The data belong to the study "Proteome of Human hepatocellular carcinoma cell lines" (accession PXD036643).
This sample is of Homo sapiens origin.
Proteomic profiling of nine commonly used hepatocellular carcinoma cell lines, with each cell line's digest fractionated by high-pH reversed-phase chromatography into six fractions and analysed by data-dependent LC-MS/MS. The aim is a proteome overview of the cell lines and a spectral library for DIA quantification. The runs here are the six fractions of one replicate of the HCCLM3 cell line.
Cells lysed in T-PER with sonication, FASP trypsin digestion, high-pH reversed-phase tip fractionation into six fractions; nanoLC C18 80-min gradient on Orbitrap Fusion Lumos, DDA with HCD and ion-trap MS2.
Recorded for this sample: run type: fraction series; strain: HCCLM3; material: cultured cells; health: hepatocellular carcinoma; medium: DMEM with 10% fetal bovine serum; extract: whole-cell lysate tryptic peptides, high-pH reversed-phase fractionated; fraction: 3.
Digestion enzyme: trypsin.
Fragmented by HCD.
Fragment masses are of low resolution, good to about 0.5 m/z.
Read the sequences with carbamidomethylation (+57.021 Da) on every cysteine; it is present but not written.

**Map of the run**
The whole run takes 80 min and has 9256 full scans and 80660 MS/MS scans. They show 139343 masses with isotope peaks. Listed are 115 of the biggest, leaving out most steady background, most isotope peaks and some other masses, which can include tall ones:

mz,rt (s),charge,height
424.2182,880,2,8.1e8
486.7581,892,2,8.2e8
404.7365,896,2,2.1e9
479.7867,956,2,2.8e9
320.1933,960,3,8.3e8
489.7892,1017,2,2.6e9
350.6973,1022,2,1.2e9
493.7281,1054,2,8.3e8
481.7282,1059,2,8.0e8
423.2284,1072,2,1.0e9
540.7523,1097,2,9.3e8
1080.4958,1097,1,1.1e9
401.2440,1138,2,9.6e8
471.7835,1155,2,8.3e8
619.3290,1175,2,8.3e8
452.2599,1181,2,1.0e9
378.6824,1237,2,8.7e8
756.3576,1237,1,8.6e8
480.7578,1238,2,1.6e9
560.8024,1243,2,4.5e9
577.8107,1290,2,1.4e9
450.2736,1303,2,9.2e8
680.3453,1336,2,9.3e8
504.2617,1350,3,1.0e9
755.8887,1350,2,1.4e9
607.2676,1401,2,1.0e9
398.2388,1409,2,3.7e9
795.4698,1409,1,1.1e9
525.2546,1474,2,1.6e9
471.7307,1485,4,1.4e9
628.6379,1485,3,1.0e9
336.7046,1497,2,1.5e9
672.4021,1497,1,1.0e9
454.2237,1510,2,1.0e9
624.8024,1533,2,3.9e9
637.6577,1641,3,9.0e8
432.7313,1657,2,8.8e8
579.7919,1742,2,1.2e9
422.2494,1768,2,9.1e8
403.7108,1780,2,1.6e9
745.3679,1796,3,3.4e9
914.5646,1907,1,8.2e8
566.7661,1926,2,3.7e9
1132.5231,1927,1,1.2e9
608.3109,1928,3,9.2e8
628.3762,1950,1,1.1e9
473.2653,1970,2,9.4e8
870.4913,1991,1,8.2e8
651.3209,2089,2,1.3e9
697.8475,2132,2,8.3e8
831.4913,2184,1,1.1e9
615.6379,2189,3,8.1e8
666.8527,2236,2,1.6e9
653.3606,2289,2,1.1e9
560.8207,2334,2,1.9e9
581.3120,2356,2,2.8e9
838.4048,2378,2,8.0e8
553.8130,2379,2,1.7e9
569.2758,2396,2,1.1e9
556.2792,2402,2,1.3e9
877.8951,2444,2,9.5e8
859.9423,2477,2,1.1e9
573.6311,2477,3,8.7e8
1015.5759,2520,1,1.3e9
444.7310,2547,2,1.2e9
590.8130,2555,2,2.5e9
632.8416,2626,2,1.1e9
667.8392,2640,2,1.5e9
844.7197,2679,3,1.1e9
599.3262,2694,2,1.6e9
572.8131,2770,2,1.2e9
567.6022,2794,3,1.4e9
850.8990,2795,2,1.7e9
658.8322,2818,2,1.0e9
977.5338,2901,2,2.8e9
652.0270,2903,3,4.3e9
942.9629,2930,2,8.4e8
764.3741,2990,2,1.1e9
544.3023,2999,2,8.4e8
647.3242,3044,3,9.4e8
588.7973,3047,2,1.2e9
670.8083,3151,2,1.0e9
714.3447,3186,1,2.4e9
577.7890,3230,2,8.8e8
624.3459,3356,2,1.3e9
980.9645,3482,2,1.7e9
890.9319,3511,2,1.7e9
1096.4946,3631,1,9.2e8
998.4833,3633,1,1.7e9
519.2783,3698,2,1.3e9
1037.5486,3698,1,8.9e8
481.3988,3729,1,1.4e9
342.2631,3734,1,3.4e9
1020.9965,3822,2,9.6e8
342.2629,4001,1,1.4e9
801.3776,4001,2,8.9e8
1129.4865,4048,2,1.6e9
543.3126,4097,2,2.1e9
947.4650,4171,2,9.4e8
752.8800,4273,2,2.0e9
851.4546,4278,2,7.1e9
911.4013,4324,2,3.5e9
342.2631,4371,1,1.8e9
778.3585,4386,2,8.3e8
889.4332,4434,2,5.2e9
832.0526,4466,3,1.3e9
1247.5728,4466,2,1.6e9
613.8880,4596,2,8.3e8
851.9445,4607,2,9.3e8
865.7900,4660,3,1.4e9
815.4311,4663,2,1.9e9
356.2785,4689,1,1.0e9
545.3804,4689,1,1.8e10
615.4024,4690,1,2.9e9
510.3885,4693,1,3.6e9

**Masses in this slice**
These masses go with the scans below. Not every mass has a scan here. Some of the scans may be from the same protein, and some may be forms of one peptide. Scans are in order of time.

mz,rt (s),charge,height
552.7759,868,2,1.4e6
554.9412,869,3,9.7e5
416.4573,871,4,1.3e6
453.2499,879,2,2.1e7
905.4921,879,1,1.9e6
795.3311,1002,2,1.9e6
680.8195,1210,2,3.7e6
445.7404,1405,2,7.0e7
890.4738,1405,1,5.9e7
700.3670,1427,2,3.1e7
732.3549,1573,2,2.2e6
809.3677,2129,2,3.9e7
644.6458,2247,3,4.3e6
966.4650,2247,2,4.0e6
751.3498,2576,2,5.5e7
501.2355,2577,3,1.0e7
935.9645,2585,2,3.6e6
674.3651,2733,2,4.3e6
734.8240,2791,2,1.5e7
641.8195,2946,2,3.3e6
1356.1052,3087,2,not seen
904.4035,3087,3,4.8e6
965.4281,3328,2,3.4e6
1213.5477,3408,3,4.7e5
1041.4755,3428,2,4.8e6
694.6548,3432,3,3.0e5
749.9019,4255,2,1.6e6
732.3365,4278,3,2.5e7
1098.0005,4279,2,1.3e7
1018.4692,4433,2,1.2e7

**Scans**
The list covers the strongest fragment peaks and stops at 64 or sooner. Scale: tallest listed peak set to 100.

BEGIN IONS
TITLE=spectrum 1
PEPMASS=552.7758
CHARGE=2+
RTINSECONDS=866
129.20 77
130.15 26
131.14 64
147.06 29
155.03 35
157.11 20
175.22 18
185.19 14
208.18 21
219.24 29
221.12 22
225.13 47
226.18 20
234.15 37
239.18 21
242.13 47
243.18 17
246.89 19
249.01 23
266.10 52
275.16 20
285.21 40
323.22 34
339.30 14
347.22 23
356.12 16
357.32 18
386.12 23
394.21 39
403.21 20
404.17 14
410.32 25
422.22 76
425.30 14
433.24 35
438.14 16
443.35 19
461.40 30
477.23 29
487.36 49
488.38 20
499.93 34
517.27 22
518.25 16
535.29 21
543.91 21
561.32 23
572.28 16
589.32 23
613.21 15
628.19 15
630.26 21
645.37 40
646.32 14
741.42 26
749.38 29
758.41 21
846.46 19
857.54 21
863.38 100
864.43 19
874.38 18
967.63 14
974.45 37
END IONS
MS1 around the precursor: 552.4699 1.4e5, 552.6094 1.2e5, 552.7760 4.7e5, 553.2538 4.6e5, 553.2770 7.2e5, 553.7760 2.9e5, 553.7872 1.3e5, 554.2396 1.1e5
Annotation: 863.38 -> y(7); 129.20 -> y(1)-H2O; 225.13 -> b(2)-NH3; 242.13 -> b(2); 234.15 -> y(2); 461.40 -> y(4); 147.06 -> y(1); 749.38 -> y(6); 589.32 -> y(5); 347.22 -> y(3); 543.91 -> precursor-H2O 2+; 758.41 -> b(6); 864.43 -> y(7) M+1; 572.28 -> y(5)-NH3; 356.12 -> b(3)
Match: LQNCQNLSK - 0.99

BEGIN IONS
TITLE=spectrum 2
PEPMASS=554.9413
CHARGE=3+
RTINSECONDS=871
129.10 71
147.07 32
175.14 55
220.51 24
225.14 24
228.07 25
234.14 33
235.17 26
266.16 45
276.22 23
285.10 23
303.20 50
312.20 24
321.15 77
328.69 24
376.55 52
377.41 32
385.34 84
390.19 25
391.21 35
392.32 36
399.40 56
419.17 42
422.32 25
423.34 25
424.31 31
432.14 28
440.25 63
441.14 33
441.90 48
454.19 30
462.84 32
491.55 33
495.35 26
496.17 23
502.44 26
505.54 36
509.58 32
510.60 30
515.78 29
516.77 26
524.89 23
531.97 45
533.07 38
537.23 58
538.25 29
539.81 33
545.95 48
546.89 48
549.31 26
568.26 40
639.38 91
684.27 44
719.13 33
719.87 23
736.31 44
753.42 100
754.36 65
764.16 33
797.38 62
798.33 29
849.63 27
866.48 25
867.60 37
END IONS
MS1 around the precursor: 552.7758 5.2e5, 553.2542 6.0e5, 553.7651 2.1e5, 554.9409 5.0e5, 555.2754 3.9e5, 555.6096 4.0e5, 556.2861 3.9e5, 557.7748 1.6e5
Annotation: 753.42 -> y(6); 639.38 -> y(5); 440.25 -> y(3); 797.38 -> b(6); 537.23 -> b(4)-H2O; 399.40 -> b(6) 2+; 175.14 -> y(1); 303.20 -> y(2); 266.16 -> b(2); 684.27 -> b(5); 568.26 -> y(4); 509.58 -> y(12) 3+; 798.33 -> b(6) M+1; 549.31 -> precursor-H2O 3+; 422.32 -> y(3)-H2O; 866.48 -> y(7); 390.19 -> b(6)-H2O 2+; 285.10 -> y(2)-H2O or y(4) 2+
Match: HKCEELLNAQHQR - 0.99

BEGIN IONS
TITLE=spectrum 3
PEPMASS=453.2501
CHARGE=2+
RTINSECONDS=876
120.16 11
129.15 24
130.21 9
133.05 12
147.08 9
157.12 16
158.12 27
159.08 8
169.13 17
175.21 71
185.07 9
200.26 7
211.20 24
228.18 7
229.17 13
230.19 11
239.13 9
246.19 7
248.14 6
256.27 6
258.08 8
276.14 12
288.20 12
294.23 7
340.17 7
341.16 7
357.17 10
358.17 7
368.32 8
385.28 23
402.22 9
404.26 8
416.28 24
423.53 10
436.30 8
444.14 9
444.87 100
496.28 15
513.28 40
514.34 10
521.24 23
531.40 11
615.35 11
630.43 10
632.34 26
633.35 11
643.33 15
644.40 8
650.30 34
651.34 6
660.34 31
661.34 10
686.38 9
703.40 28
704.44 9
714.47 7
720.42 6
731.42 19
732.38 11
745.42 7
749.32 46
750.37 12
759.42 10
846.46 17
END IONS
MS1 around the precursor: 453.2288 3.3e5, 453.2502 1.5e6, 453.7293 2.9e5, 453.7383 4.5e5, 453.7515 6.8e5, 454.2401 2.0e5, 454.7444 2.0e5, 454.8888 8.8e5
Annotation: 175.21 -> y(1); 749.32 -> y(6); 513.28 -> b(4); 650.30 -> y(5); 660.34 -> b(5); 703.40 -> a(6); 158.12 -> y(1)-NH3; 632.34 -> y(5)-H2O or a(5); 129.15 -> a(1); 385.28 -> b(3); 521.24 -> y(4); 731.42 -> b(6); 157.12 -> y(1)-H2O; 496.28 -> b(4)-NH3; 643.33 -> b(5)-NH3; 229.17 -> y(2)-NH3; 750.37 -> y(6) M+1; 120.16 -> immonium F; 514.34 -> b(4) M+1; 357.17 -> a(3); 661.34 -> b(5) M+1; 239.13 -> b(2)-NH3; 444.14 -> precursor-H2O 2+; 368.32 -> b(3)-NH3; 714.47 -> b(6)-NH3; 246.19 -> y(2); 256.27 -> b(2); 651.34 -> y(5) M+1
Match: RVEQFAR - 0.99

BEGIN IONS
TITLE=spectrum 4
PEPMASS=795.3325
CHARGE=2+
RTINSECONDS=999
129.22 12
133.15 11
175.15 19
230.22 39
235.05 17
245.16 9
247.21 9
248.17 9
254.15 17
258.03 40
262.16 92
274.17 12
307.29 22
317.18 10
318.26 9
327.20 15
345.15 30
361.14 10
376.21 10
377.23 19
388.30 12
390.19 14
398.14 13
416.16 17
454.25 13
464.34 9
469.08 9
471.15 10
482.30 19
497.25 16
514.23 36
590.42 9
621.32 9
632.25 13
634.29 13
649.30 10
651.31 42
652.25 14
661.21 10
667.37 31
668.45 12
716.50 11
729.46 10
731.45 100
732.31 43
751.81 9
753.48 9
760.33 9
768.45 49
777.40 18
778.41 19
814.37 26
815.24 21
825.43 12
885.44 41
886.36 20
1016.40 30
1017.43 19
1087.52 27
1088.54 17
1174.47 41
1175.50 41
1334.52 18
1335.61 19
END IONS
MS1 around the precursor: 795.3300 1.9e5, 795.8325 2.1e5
Annotation: 262.16 -> y(2); 651.31 -> y(5); 1174.47 -> y(10); 885.44 -> y(7); 514.23 -> y(4); 1016.40 -> y(8); 1087.52 -> y(9); 814.37 -> y(6); 886.36 -> y(7) M+1; 377.23 -> y(3); 1335.61 -> y(11) M+1; 1017.43 -> y(8) M+1; 175.15 -> y(1); 1334.52 -> y(11); 416.16 -> b(4); 1088.54 -> y(9) M+1; 497.25 -> y(4)-NH3; 652.25 -> y(5) M+1; 398.14 -> b(4)-H2O; 634.29 -> y(5)-NH3; 716.50 -> y(12) 2+; 245.16 -> y(2)-NH3
Match: ASPCSAMAYHHDSR - 0.99

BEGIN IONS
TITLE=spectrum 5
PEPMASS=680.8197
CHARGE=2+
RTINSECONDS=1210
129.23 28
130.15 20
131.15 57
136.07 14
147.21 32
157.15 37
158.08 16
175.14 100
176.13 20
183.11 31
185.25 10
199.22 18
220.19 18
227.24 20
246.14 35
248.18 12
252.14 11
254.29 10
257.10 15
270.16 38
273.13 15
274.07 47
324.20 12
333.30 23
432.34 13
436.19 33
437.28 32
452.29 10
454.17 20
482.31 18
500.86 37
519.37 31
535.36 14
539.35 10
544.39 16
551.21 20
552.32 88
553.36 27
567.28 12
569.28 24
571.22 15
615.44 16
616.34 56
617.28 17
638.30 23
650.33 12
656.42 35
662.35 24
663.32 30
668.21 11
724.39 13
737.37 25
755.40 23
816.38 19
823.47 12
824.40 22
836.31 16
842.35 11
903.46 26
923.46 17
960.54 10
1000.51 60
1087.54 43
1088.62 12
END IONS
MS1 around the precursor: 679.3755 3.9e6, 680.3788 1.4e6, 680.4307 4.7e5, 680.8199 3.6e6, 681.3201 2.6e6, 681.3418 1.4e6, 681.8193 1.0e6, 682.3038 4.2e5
Annotation: 1000.51 -> y(9); 274.07 -> b(2); 1087.54 -> y(10); 500.86 -> y(9) 2+; 656.42 -> y(6); 246.14 -> a(2) or y(2); 147.21 -> y(1); 519.37 -> y(5); 903.46 -> y(8); 333.30 -> y(3); 824.40 -> b(7)-H2O; 816.38 -> y(7); 544.39 -> y(10) 2+; 432.34 -> y(4); 1088.62 -> y(10) M+1; 842.35 -> b(7); 452.29 -> y(8) 2+
Match: LCSPSCHSVSVK - 0.99

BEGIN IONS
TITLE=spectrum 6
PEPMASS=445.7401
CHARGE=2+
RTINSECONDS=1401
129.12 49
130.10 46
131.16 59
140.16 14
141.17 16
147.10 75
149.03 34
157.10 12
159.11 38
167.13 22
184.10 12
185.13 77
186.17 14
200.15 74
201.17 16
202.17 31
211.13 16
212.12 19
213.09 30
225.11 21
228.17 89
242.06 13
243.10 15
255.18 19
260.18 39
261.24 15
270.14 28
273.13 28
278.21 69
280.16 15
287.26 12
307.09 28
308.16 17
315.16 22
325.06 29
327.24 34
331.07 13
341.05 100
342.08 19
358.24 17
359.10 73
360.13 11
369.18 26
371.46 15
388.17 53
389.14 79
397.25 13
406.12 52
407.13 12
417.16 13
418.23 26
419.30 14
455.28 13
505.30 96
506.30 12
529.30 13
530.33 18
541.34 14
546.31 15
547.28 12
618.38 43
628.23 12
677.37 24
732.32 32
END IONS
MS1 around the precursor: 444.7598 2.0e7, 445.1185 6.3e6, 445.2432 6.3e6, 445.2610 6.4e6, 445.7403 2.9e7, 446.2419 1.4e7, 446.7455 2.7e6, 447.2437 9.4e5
Annotation: 505.30 -> y(4); 147.10 -> y(1); 278.21 -> y(2); 131.16 -> a(2); 388.17 -> y(3)-H2O; 406.12 -> y(3); 129.12 -> y(1)-H2O; 618.38 -> y(5); 260.18 -> y(2)-H2O; 159.11 -> b(2); 732.32 -> y(6); 273.13 -> b(3); 369.18 -> b(4)-NH3; 255.18 -> b(3)-H2O; 141.17 -> b(2)-H2O; 407.13 -> y(3) M+1; 506.30 -> y(4) M+1
Match: ASNIVQMK - 0.99

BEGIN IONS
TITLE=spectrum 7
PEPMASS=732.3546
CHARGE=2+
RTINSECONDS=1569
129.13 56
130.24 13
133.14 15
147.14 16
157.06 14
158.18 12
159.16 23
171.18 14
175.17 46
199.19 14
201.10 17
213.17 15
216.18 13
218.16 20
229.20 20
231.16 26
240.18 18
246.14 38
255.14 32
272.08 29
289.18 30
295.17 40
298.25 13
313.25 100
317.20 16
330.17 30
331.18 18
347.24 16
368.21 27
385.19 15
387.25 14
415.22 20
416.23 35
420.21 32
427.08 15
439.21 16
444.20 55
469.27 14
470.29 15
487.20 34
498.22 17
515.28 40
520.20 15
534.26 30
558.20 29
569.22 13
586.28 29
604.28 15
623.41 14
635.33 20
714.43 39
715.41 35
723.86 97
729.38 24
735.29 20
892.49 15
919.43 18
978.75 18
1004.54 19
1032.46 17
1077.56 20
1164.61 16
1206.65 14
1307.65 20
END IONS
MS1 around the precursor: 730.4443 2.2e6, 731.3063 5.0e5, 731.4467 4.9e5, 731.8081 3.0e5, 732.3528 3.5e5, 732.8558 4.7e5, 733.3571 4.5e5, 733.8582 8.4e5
Annotation: 129.13 -> a(1); 444.20 -> b(4); 175.17 -> y(1); 416.23 -> a(4); 255.14 -> y(2)-NH3; 272.08 -> y(2); 368.21 -> b(6) 2+; 729.38 -> y(6); 1077.56 -> y(9); 415.22 -> y(3)-NH3; 1307.65 -> y(11); 735.29 -> b(6); 1004.54 -> a(9); 240.18 -> b(2)-H2O; 919.43 -> b(8); 1032.46 -> b(9); 892.49 -> y(7); 1206.65 -> y(10); 157.06 -> y(1)-H2O; 387.25 -> b(3)
Match: RTEGQYPSICPR - 0.99

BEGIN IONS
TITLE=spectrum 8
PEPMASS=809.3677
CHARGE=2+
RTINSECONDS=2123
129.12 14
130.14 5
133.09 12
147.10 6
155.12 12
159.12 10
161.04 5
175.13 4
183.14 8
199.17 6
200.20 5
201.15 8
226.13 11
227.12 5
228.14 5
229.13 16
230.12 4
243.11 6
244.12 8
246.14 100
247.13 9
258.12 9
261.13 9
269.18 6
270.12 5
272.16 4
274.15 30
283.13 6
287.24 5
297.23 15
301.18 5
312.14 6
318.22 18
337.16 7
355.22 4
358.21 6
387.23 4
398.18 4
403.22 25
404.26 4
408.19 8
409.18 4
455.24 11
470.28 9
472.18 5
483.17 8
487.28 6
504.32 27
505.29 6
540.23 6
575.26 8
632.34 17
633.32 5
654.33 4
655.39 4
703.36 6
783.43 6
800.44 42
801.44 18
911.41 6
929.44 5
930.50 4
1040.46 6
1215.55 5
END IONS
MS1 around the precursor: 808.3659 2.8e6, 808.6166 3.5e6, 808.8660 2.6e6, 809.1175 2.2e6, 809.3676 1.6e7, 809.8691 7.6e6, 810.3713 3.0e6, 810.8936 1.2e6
Annotation: 246.14 -> a(2); 274.15 -> b(2); 504.32 -> y(4); 403.22 -> b(3); 318.22 -> y(3); 632.34 -> y(6); 129.12 -> y(1)-H2O; 133.09 -> a(1); 159.12 -> immonium W; 261.13 -> y(2); 244.12 -> y(2)-NH3; 575.26 -> y(5); 487.28 -> y(4)-NH3; 783.43 -> y(8)-NH3; 1040.46 -> y(10)-NH3; 243.11 -> y(2)-H2O; 911.41 -> y(9)-H2O; 703.36 -> y(7); 147.10 -> y(1); 505.29 -> y(4) M+1; 301.18 -> y(3)-NH3; 472.18 -> b(4)-H2O; 929.44 -> y(9); 1215.55 -> y(12); 633.32 -> y(6) M+1; 404.26 -> b(3) M+1
Match: CLESAQEPAGAWGNK - 0.99

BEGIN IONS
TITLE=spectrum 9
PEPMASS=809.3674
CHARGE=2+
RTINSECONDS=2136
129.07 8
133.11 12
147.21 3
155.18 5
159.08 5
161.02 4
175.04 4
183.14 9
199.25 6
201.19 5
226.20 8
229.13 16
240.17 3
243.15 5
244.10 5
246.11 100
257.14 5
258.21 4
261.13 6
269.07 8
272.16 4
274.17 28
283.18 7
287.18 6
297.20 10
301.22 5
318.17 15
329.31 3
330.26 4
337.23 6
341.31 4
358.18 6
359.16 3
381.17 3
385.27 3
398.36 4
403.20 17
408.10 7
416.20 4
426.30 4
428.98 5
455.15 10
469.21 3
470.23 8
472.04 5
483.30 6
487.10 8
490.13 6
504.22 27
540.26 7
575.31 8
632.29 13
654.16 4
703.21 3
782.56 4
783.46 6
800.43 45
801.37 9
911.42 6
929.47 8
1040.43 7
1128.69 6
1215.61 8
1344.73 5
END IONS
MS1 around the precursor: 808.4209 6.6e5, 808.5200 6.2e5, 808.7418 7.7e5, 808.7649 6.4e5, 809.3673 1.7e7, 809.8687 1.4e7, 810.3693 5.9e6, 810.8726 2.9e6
The same precursor as scan 8 and at about the same time. Recurring here: scan 8's y(1), y(2), y(3), y(4), y(5), y(6), y(9) and y(12).
Annotation: 246.11 -> a(2); 274.17 -> b(2); 504.22 -> y(4); 403.20 -> b(3); 318.17 -> y(3); 632.29 -> y(6); 133.11 -> a(1); 129.07 -> y(1)-H2O; 575.31 -> y(5); 1215.61 -> y(12); 929.47 -> y(9); 1040.43 -> y(10)-NH3; 1128.69 -> y(11); 490.13 -> b(4); 783.46 -> y(8)-NH3; 261.13 -> y(2); 911.42 -> y(9)-H2O; 301.22 -> y(3)-NH3; 159.08 -> immonium W; 1344.73 -> y(13); 244.10 -> y(2)-NH3; 243.15 -> y(2)-H2O; 257.14 -> b(2)-NH3; 385.27 -> b(3)-H2O; 147.21 -> y(1)
Match: CLESAQEPAGAWGNK - 0.99

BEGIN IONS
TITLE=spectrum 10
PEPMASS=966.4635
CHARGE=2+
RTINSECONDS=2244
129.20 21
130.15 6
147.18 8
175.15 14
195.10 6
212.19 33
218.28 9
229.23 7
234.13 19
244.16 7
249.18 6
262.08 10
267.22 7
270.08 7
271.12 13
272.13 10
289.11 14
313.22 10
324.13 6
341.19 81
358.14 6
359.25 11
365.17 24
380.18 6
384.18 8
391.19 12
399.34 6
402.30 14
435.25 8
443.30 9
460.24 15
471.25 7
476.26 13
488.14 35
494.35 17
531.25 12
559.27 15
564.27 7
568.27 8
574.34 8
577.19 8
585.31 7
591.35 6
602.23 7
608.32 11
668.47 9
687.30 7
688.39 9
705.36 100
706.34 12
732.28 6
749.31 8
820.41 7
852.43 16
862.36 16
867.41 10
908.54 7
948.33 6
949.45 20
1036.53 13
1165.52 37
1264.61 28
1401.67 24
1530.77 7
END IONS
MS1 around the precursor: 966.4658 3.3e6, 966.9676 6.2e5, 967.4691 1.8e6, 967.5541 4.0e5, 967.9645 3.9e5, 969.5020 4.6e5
Annotation: 1165.52 -> y(9); 1264.61 -> y(10); 1401.67 -> y(11); 289.11 -> b(2); 175.15 -> y(1); 402.30 -> b(3); 271.12 -> b(2)-H2O or y(2)-NH3; 1036.53 -> y(8); 531.25 -> b(4); 668.47 -> b(5); 574.34 -> y(9)-H2O 2+; 435.25 -> y(3); 749.31 -> b(6)-H2O or b(12) 2+; 384.18 -> b(3)-H2O; 908.54 -> y(7); 1530.77 -> y(12); 564.27 -> y(4)
Match: CKIEHVEQNTEEFLR - 0.99

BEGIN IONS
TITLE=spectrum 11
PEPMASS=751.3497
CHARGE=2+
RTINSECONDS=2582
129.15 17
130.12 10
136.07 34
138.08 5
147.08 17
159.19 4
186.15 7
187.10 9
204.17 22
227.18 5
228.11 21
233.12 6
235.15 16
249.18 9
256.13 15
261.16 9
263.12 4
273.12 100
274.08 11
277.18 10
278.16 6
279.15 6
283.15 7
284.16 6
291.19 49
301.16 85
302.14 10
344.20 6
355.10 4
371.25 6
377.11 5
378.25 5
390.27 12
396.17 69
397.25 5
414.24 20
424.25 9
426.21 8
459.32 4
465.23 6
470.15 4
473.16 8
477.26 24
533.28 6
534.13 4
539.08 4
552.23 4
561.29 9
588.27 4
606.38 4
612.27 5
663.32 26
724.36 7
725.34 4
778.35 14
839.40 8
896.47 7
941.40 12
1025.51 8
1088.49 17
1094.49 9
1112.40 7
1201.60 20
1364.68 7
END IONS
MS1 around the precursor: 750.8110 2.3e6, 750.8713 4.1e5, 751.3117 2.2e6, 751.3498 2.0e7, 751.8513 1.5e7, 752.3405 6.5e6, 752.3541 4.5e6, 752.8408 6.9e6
Annotation: 273.12 -> a(2); 301.16 -> b(2); 396.17 -> b(3)-H2O; 291.19 -> y(3); 136.07 -> immonium Y; 663.32 -> y(7); 477.26 -> y(5); 204.17 -> y(2); 414.24 -> b(3); 1201.60 -> y(11); 147.08 -> y(1); 1088.49 -> y(10); 129.15 -> y(1)-H2O; 778.35 -> y(8); 941.40 -> y(9); 390.27 -> y(4); 561.29 -> b(4); 187.10 -> y(2)-NH3; 1094.49 -> b(9)-H2O; 1025.51 -> b(8); 839.40 -> b(6); 724.36 -> b(5); 186.15 -> y(2)-H2O; 1364.68 -> y(12); 283.15 -> b(2)-H2O; 1112.40 -> b(9); 896.47 -> b(7); 533.28 -> a(4); 397.25 -> b(3)-H2O M+1; 725.34 -> b(5) M+1; 459.32 -> y(5)-H2O; 588.27 -> y(6)-H2O; 606.38 -> y(6)
Match: HYLFYDGESVSGK - 0.99

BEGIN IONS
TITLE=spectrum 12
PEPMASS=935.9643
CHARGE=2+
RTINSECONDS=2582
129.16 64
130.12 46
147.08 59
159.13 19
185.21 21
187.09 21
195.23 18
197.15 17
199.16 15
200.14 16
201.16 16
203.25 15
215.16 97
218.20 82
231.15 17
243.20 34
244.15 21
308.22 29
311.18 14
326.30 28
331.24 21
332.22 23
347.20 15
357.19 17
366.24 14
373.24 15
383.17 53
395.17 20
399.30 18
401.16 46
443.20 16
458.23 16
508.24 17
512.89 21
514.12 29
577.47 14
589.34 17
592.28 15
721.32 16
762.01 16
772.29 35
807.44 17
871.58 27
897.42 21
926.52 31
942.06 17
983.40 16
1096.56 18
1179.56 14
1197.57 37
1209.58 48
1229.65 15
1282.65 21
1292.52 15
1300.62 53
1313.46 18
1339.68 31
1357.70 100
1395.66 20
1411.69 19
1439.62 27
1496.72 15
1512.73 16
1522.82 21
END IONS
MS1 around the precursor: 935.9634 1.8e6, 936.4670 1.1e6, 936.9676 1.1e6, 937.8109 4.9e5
Annotation: 1357.70 -> y(13); 215.16 -> a(2); 218.20 -> y(2); 129.16 -> y(1)-H2O; 147.08 -> y(1); 1300.62 -> y(12); 383.17 -> b(4)-H2O; 1209.58 -> b(12); 401.16 -> b(4); 243.20 -> b(2); 926.52 -> precursor-H2O 2+; 871.58 -> y(17) 2+; 1439.62 -> b(14); 331.24 -> y(3); 1282.65 -> y(12)-H2O or a(13); 897.42 -> y(8)-NH3; 1411.69 -> a(14); 508.24 -> y(9) 2+; 1512.73 -> a(15); 200.14 -> y(2)-H2O; 1292.52 -> b(13)-H2O; 373.24 -> a(4)
Match: EITGIGPSTTTETETIAK plus a sodium ion in place of a proton (+21.982 Da), site not determined - 0.90

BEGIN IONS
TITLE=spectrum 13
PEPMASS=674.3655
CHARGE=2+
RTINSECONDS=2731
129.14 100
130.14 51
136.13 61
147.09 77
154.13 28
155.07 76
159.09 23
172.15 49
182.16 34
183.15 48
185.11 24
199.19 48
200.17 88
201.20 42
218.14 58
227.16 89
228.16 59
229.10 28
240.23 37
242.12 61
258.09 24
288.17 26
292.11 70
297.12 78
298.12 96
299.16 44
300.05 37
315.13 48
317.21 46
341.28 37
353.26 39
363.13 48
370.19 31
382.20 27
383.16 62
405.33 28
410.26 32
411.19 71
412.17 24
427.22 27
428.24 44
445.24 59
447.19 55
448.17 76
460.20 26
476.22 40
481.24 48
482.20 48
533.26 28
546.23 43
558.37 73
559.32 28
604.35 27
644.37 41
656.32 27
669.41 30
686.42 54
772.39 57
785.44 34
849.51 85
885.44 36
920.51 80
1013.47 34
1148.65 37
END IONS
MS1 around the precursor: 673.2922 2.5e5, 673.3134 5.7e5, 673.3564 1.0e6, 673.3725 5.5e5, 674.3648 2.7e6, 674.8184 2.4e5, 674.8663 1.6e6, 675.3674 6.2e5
Annotation: 129.14 -> y(1)-H2O; 298.12 -> b(3)-NH3; 200.17 -> b(2) or y(2)-H2O; 849.51 -> y(7); 920.51 -> y(8); 297.12 -> b(3)-H2O; 147.09 -> y(1); 558.37 -> y(5); 411.19 -> b(4)-NH3; 136.13 -> immonium Y; 445.24 -> y(4); 218.14 -> y(2); 772.39 -> b(7)-H2O; 686.42 -> y(6); 172.15 -> a(2); 315.13 -> b(3); 481.24 -> b(5)-H2O; 317.21 -> y(3); 428.24 -> b(4); 1148.65 -> y(10); 885.44 -> b(8)-H2O; 1013.47 -> b(9)-H2O; 669.41 -> y(6)-NH3; 559.32 -> y(5) M+1; 427.22 -> y(4)-H2O; 412.17 -> b(4)-NH3 M+1
Match: QADLAYQLQVAK - 0.99

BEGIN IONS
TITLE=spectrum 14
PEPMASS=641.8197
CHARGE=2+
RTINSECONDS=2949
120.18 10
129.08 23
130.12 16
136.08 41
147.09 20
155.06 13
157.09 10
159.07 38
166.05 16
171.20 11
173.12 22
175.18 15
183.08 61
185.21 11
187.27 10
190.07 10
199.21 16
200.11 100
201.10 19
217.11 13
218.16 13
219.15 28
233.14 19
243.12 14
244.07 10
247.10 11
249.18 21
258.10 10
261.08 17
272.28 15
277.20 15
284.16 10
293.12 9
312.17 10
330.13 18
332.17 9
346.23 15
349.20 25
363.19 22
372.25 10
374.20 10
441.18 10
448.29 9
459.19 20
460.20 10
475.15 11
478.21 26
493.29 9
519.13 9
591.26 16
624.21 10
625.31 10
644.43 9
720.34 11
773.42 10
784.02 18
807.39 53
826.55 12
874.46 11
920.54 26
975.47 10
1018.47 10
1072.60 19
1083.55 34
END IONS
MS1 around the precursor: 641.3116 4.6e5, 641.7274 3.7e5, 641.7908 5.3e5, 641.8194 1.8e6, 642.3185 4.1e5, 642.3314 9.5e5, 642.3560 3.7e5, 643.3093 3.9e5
Annotation: 200.11 -> b(2); 183.08 -> b(2)-NH3; 807.39 -> y(7); 136.08 -> immonium Y; 1083.55 -> y(9); 920.54 -> y(8); 478.21 -> y(4); 349.20 -> y(3); 129.08 -> y(1)-H2O; 363.19 -> b(3); 147.09 -> y(1); 459.19 -> b(4)-NH3; 591.26 -> y(5); 346.23 -> b(3)-NH3; 218.16 -> y(2); 720.34 -> y(6); 332.17 -> y(3)-NH3; 448.29 -> a(4)
Match: AQYLSEIEMAK - 0.99

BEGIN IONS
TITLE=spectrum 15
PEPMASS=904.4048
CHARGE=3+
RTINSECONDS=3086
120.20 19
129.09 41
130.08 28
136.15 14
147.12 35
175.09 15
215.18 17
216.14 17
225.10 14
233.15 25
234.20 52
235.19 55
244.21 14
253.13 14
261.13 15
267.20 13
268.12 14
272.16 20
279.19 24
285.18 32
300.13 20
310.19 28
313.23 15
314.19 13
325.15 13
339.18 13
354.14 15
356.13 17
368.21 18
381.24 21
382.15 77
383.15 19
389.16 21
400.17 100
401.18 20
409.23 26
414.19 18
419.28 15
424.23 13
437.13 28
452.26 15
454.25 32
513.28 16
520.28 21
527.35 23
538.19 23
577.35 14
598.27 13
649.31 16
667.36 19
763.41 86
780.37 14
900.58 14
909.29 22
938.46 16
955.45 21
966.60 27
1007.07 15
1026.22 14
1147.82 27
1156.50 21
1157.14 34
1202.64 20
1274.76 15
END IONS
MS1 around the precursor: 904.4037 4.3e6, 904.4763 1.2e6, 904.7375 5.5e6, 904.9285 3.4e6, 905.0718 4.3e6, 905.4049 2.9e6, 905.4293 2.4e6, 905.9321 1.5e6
Annotation: 400.17 -> b(3); 382.15 -> b(3)-H2O; 235.19 -> a(2); 234.20 -> y(2); 129.09 -> y(1)-H2O; 147.12 -> y(1); 437.13 -> b(11) 3+; 381.24 -> y(3); 1156.50 -> y(19) 2+; 955.45 -> y(8); 401.18 -> b(3) M+1; 383.15 -> b(3)-H2O M+1; 120.20 -> immonium F; 216.14 -> y(2)-H2O; 938.46 -> y(15) 2+ or y(8)-NH3; 1274.76 -> y(10); 1007.07 -> y(16) 2+; 136.15 -> immonium Y
Match: DFHPSDHTELEEYRPEFSNFSK - 0.90

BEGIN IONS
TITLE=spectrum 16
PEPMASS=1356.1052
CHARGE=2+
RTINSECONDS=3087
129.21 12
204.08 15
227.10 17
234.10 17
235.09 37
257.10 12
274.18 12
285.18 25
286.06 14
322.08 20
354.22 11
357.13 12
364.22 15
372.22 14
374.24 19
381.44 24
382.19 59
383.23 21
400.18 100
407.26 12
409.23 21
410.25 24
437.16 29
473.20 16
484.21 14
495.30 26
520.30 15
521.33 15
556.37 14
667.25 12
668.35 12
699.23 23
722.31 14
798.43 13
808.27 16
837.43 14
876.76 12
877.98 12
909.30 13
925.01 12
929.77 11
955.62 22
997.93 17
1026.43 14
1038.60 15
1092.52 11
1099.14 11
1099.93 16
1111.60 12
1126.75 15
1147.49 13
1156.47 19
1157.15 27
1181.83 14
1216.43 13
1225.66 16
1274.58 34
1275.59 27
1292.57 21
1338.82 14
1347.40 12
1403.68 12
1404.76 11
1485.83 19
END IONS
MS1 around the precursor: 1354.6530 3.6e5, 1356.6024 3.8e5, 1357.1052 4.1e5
The same neutral mass as scan 15, at another charge and at about the same time. The peaks in common include that scan's b(3), y(2), y(3), y(8), y(10) and y(19) 2+.
Annotation: 400.18 -> b(3); 382.19 -> b(3)-H2O; 235.09 -> a(2); 1274.58 -> y(10); 1275.59 -> y(10) M+1; 495.30 -> y(4); 381.44 -> y(3); 699.23 -> b(6); 955.62 -> y(8); 383.23 -> b(3)-H2O M+1; 1156.47 -> y(19) 2+; 234.10 -> y(2); 808.27 -> a(7); 364.22 -> y(3)-NH3; 372.22 -> a(3); 556.37 -> a(5); 909.30 -> a(8); 1111.60 -> y(9); 1403.68 -> y(11); 1347.40 -> precursor-H2O 2+; 129.21 -> y(1)-H2O; 1404.76 -> y(11) M+1
Match: DFHPSDHTELEEYRPEFSNFSK - 0.90

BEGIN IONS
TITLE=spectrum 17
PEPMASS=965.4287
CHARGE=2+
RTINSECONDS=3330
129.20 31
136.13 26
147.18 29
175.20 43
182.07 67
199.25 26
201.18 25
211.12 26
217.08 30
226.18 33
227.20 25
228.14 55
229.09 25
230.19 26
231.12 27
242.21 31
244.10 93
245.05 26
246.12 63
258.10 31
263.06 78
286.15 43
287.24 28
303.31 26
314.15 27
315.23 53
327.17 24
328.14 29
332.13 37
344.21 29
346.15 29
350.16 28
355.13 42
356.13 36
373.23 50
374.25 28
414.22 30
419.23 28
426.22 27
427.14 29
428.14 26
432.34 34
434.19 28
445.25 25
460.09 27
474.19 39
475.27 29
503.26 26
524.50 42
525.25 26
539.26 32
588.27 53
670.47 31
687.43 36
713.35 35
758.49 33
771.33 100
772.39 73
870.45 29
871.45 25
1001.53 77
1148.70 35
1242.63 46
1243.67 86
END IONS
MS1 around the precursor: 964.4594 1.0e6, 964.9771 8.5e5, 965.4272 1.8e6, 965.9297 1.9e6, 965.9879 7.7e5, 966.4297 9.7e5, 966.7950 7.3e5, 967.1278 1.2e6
Annotation: 244.10 -> y(2); 263.06 -> b(2); 1001.53 -> y(10); 315.23 -> y(3); 332.13 -> b(3)-H2O; 1148.70 -> y(11); 226.18 -> y(2)-H2O; 129.20 -> y(1)-H2O; 670.47 -> y(7); 414.22 -> y(4); 147.18 -> y(1); 419.23 -> b(4)-H2O; 350.16 -> b(3)
Match: DM[Oxidation]SSSEEFPSFGAQVAPK - 0.99

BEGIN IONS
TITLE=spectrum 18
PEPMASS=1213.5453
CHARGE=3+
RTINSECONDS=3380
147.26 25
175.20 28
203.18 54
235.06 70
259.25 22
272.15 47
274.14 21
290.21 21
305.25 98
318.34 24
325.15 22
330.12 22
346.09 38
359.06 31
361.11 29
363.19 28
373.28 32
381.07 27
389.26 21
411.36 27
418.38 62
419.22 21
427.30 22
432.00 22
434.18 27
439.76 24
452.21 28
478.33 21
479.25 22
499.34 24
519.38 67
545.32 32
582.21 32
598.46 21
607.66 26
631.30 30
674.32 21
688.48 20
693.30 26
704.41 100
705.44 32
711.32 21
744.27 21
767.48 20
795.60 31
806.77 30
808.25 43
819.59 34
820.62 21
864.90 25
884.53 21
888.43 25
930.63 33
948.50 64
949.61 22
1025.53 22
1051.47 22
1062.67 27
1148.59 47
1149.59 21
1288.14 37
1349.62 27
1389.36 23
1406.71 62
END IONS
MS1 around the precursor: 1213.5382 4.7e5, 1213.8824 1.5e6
Annotation: 704.41 -> y(7); 305.25 -> y(3); 519.38 -> y(5); 948.50 -> y(9); 418.38 -> y(4); 1406.71 -> y(14); 203.18 -> b(2); 1148.59 -> y(11); 272.15 -> b(3)-H2O; 819.59 -> y(8); 705.44 -> y(7) M+1; 175.20 -> a(2); 1349.62 -> y(13); 147.26 -> y(1); 949.61 -> y(9) M+1; 820.62 -> y(8) M+1; 290.21 -> b(3); 1149.59 -> y(11) M+1; 419.22 -> y(4) M+1
Match: SDSSEGFLQLPHQDSQDSSSVGSNSLEDGQTLGTK at M+1 - 0.30; or SDSSEGFLQLPHQDSQ[Deamidated]DSSSVGSNSLEDGQTLGTK - 0.25; or SDSSEGFLQLPHQ[Deamidated]DSQDSSSVGSNSLEDGQTLGTK - 0.20; or other - 0.25

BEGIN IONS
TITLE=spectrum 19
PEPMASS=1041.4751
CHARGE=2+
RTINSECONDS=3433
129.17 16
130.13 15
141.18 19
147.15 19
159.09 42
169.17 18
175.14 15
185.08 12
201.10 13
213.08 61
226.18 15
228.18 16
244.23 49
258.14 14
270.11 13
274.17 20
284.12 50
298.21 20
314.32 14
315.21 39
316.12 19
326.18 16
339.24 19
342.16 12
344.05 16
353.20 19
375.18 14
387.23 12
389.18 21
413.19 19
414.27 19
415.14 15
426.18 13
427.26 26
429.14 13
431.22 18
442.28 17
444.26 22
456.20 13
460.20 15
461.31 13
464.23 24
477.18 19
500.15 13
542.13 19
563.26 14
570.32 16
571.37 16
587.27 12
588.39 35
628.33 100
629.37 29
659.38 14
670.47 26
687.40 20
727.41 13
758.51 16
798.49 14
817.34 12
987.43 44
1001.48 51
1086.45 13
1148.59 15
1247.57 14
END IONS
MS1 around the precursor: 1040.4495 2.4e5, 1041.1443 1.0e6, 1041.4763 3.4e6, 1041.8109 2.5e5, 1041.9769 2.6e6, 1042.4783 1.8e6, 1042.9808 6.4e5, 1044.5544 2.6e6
Against scan 17, this peptide measures about 152.09 Da heavier. Shared peaks include that scan's y(1), y(2), y(3), y(7), y(10) and y(11).
Annotation: 1001.48 -> y(10); 284.12 -> b(3); 244.23 -> y(2); 315.21 -> y(3); 670.47 -> y(7); 298.21 -> y(3)-NH3; 542.13 -> y(5); 147.15 -> y(1); 141.18 -> a(2); 169.17 -> b(2); 129.17 -> y(1)-H2O; 571.37 -> b(6)-H2O; 226.18 -> y(2)-H2O; 1148.59 -> y(11); 1247.57 -> b(12)-H2O; 817.34 -> y(8); 387.23 -> a(4)
Match: APDMSSSEEFPSFGAQVAPK - 0.99

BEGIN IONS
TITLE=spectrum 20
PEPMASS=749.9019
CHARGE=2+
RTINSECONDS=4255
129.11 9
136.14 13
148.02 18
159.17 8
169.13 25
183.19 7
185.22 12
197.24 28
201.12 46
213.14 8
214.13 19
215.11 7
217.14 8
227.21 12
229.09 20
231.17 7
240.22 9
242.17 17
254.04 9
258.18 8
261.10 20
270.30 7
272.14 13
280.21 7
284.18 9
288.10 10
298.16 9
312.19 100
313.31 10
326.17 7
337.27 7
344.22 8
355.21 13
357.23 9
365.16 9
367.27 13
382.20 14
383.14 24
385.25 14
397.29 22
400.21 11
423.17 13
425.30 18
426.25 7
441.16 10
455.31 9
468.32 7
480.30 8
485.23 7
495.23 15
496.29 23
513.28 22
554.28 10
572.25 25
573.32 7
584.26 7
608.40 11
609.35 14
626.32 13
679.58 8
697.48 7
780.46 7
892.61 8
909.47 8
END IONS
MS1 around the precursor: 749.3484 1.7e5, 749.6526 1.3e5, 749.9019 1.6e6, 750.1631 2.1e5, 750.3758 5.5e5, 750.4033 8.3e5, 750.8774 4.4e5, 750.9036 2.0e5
Annotation: 312.19 -> b(3)-NH3; 572.25 -> y(5); 383.14 -> b(4)-NH3; 496.29 -> b(5)-NH3; 513.28 -> b(5); 261.10 -> y(2); 214.13 -> a(2); 148.02 -> y(1); 242.17 -> b(2); 495.23 -> b(5)-H2O; 382.20 -> b(4)-H2O; 609.35 -> b(6)-NH3; 626.32 -> b(6); 608.40 -> b(6)-H2O; 400.21 -> b(4); 554.28 -> y(5)-H2O; 909.47 -> b(9)-H2O; 485.23 -> a(5); 697.48 -> b(7); 573.32 -> y(5) M+1; 780.46 -> b(8)-H2O
Match: QLSALIATEPVDIE - 0.99

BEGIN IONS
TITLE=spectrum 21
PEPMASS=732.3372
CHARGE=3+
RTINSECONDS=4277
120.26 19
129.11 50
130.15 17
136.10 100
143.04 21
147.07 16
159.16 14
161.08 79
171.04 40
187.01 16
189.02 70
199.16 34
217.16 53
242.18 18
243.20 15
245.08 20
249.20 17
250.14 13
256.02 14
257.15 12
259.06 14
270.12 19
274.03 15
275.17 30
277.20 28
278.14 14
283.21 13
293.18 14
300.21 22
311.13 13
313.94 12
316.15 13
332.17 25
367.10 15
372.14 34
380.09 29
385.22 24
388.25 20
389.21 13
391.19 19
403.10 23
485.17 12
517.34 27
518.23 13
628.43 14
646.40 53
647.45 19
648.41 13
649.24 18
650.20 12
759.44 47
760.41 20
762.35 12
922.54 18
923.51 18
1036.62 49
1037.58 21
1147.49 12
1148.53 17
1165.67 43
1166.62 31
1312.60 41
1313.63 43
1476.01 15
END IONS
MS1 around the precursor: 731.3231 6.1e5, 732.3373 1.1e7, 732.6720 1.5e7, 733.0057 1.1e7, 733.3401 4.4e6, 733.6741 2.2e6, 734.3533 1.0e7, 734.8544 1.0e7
Annotation: 136.10 -> immonium Y; 161.08 -> a(2); 189.02 -> b(2); 217.16 -> b(4) 2+; 646.40 -> y(5); 129.11 -> y(1)-H2O; 1036.62 -> y(8); 759.44 -> y(6); 1165.67 -> y(9); 1312.60 -> y(10); 171.04 -> b(2)-H2O; 1166.62 -> y(9) M+1; 275.17 -> y(2); 517.34 -> y(4); 1037.58 -> y(8) M+1; 760.41 -> y(6) M+1; 388.25 -> y(3); 647.45 -> y(5) M+1; 922.54 -> y(7); 1148.53 -> y(9)-NH3; 147.07 -> y(1); 628.43 -> b(11)-H2O 2+ or y(5)-H2O; 259.06 -> y(4) 2+
Match: TSEDASEYFENYIEELKK - 0.99

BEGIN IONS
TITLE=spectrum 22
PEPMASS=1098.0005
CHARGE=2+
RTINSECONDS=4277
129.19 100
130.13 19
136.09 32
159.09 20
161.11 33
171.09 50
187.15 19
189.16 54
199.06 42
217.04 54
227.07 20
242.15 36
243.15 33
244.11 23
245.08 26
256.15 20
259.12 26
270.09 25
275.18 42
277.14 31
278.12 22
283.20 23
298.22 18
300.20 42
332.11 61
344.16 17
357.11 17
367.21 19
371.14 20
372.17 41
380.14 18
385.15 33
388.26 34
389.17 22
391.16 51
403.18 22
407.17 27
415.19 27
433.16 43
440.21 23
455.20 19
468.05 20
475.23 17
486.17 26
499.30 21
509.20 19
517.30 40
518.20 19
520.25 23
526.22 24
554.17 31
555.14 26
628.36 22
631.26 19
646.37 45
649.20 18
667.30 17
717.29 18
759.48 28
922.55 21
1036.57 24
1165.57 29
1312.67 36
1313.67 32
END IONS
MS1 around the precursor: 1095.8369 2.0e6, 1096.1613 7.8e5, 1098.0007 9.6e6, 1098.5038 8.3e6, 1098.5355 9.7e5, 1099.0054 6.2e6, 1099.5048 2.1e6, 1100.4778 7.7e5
Same neutral mass as scan 21, in a different charge state and at about the same time. The peaks in common include that scan's y(3), y(4), y(5), y(6), y(7), y(8), y(9) and y(10).
Annotation: 129.19 -> y(1)-H2O; 189.16 -> b(2); 171.09 -> b(2)-H2O; 646.37 -> y(5); 433.16 -> b(4); 300.20 -> b(3)-H2O; 275.18 -> y(2); 517.30 -> y(4); 1312.67 -> y(10); 388.26 -> y(3); 161.11 -> a(2); 136.09 -> immonium Y; 1313.67 -> y(10) M+1; 1165.57 -> y(9); 759.48 -> y(6); 415.19 -> b(4)-H2O; 486.17 -> b(5)-H2O; 1036.57 -> y(8); 628.36 -> y(5)-H2O; 922.55 -> y(7); 499.30 -> y(4)-H2O
Match: TSEDASEYFENYIEELKK - 0.99

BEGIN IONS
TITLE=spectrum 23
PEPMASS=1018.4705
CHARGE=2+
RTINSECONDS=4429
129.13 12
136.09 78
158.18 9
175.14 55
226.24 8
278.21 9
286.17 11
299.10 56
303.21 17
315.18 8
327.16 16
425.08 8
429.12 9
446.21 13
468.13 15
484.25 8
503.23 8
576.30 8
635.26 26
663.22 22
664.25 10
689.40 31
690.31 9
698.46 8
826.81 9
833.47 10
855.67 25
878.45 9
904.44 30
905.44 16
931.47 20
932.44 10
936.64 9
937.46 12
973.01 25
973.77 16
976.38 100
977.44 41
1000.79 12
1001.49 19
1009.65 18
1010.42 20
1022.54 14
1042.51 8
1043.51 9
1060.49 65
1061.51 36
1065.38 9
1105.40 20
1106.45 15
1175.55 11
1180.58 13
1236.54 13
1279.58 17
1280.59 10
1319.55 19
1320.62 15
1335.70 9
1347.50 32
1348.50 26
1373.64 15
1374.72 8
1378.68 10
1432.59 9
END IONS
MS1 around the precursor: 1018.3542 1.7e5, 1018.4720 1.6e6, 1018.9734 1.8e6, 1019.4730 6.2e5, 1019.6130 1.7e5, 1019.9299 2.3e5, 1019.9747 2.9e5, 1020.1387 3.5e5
Annotation: 976.38 -> b(9); 1060.49 -> y(8); 299.10 -> a(2); 175.14 -> y(1); 977.44 -> b(9) M+1; 1061.51 -> y(8) M+1; 1347.50 -> b(12); 689.40 -> y(5); 635.26 -> a(6); 1348.50 -> b(12) M+1; 855.67 -> y(15) 2+; 663.22 -> b(6); 1105.40 -> b(10); 931.47 -> y(7); 1319.55 -> a(12); 1009.65 -> precursor-H2O 2+; 303.21 -> y(2); 327.16 -> b(2); 1106.45 -> b(10) M+1; 1373.64 -> y(11); 446.21 -> y(3)-NH3; 286.17 -> y(2)-NH3; 1175.55 -> y(9); 932.44 -> y(7) M+1; 664.25 -> b(6) M+1; 158.18 -> y(1)-NH3; 690.31 -> y(5) M+1; 1043.51 -> y(8)-NH3; 826.81 -> y(14) 2+; 1374.72 -> y(11) M+1; 576.30 -> y(4); 1042.51 -> y(8)-H2O; 484.25 -> a(5)
Match: YYGGAEVVDEIELLCQR with a sodium ion in place of a proton (+21.982 Da); the site is not settled - 0.90

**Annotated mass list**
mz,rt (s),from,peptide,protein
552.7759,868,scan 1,LQNCQNLSK,CCDC88A
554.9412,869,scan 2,HKCEELLNAQHQR,CCDC91
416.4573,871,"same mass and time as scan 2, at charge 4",HKCEELLNAQHQR,CCDC91
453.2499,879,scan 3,RVEQFAR,SHMT2
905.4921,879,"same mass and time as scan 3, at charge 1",RVEQFAR,SHMT2
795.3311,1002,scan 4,ASPCSAMAYHHDSR,WDFY1
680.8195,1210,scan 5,LCSPSCHSVSVK,PARP4
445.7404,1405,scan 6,ASNIVQMK,PSMB2
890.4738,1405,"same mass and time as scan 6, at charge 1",ASNIVQMK,PSMB2
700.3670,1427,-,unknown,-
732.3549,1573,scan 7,RTEGQYPSICPR,PARP4
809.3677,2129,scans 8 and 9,CLESAQEPAGAWGNK,HDLBP
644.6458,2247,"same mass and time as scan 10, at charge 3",CKIEHVEQNTEEFLR,PARP4
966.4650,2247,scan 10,CKIEHVEQNTEEFLR,PARP4
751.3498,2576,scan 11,HYLFYDGESVSGK,VPS26A
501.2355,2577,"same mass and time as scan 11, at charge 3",HYLFYDGESVSGK,VPS26A
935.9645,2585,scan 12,"EITGIGPSTTTETETIAK, carrying a sodium ion in place of a proton (+21.982 Da) at an undetermined site",VPS26A
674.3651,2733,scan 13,QADLAYQLQVAK,FLOT1
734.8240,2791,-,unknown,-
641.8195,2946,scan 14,AQYLSEIEMAK,FLOT1
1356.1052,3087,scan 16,DFHPSDHTELEEYRPEFSNFSK,PARP4
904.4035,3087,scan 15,DFHPSDHTELEEYRPEFSNFSK,PARP4
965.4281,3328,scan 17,DM[Oxidation]SSSEEFPSFGAQVAPK,HDLBP
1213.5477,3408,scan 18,SDSSEGFLQLPHQDSQDSSSVGSNSLEDGQTLGTK at M+1 (only a guess),"CCDC88A, if the peptide is right"
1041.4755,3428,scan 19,APDMSSSEEFPSFGAQVAPK,HDLBP
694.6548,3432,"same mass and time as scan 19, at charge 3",APDMSSSEEFPSFGAQVAPK,HDLBP
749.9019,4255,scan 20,QLSALIATEPVDIE,CCDC91
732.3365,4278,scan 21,TSEDASEYFENYIEELKK,PARP4
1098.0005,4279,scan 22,TSEDASEYFENYIEELKK,PARP4
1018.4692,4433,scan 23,YYGGAEVVDEIELLCQR with a sodium ion in place of a proton (+21.982 Da); the site is not settled,SHMT2

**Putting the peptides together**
- Scans 2 and 20: 2 peptides of Coiled-coil domain-containing protein 91 (CCDC91, Q7Z6B0). These scans cover residues 245-257 and 428-441 of its 441 residues.
- Scans 3 and 23: 2 peptides of Serine hydroxymethyltransferase, mitochondrial (SHMT2, P34897). These scans cover residues 105-121 and 488-494 of its 504 residues.
- Scans 5, 7, 10, 15, 16, 21 and 22: 5 peptides of Protein mono-ADP-ribosyltransferase PARP4 (PARP4, Q9UKK3). These scans cover residues 207-224, 380-394, 573-594, 1046-1057 and 1678-1689 of its 1724 residues.
- Scans 8, 9, 17 and 19: 3 peptides of Vigilin (HDLBP, Q00341). These scans cover residues 53-67 and 1241-1260 of its 1268 residues.
- Scans 11 and 12: 2 peptides of Vacuolar protein sorting-associated protein 26A (VPS26A, O75436). These scans cover residues 39-51 and 215-232 of its 327 residues.
- Scans 13 and 14: 2 peptides of Flotillin-1 (FLOT1, O75955). These scans cover residues 201-211 and 233-244 of its 427 residues.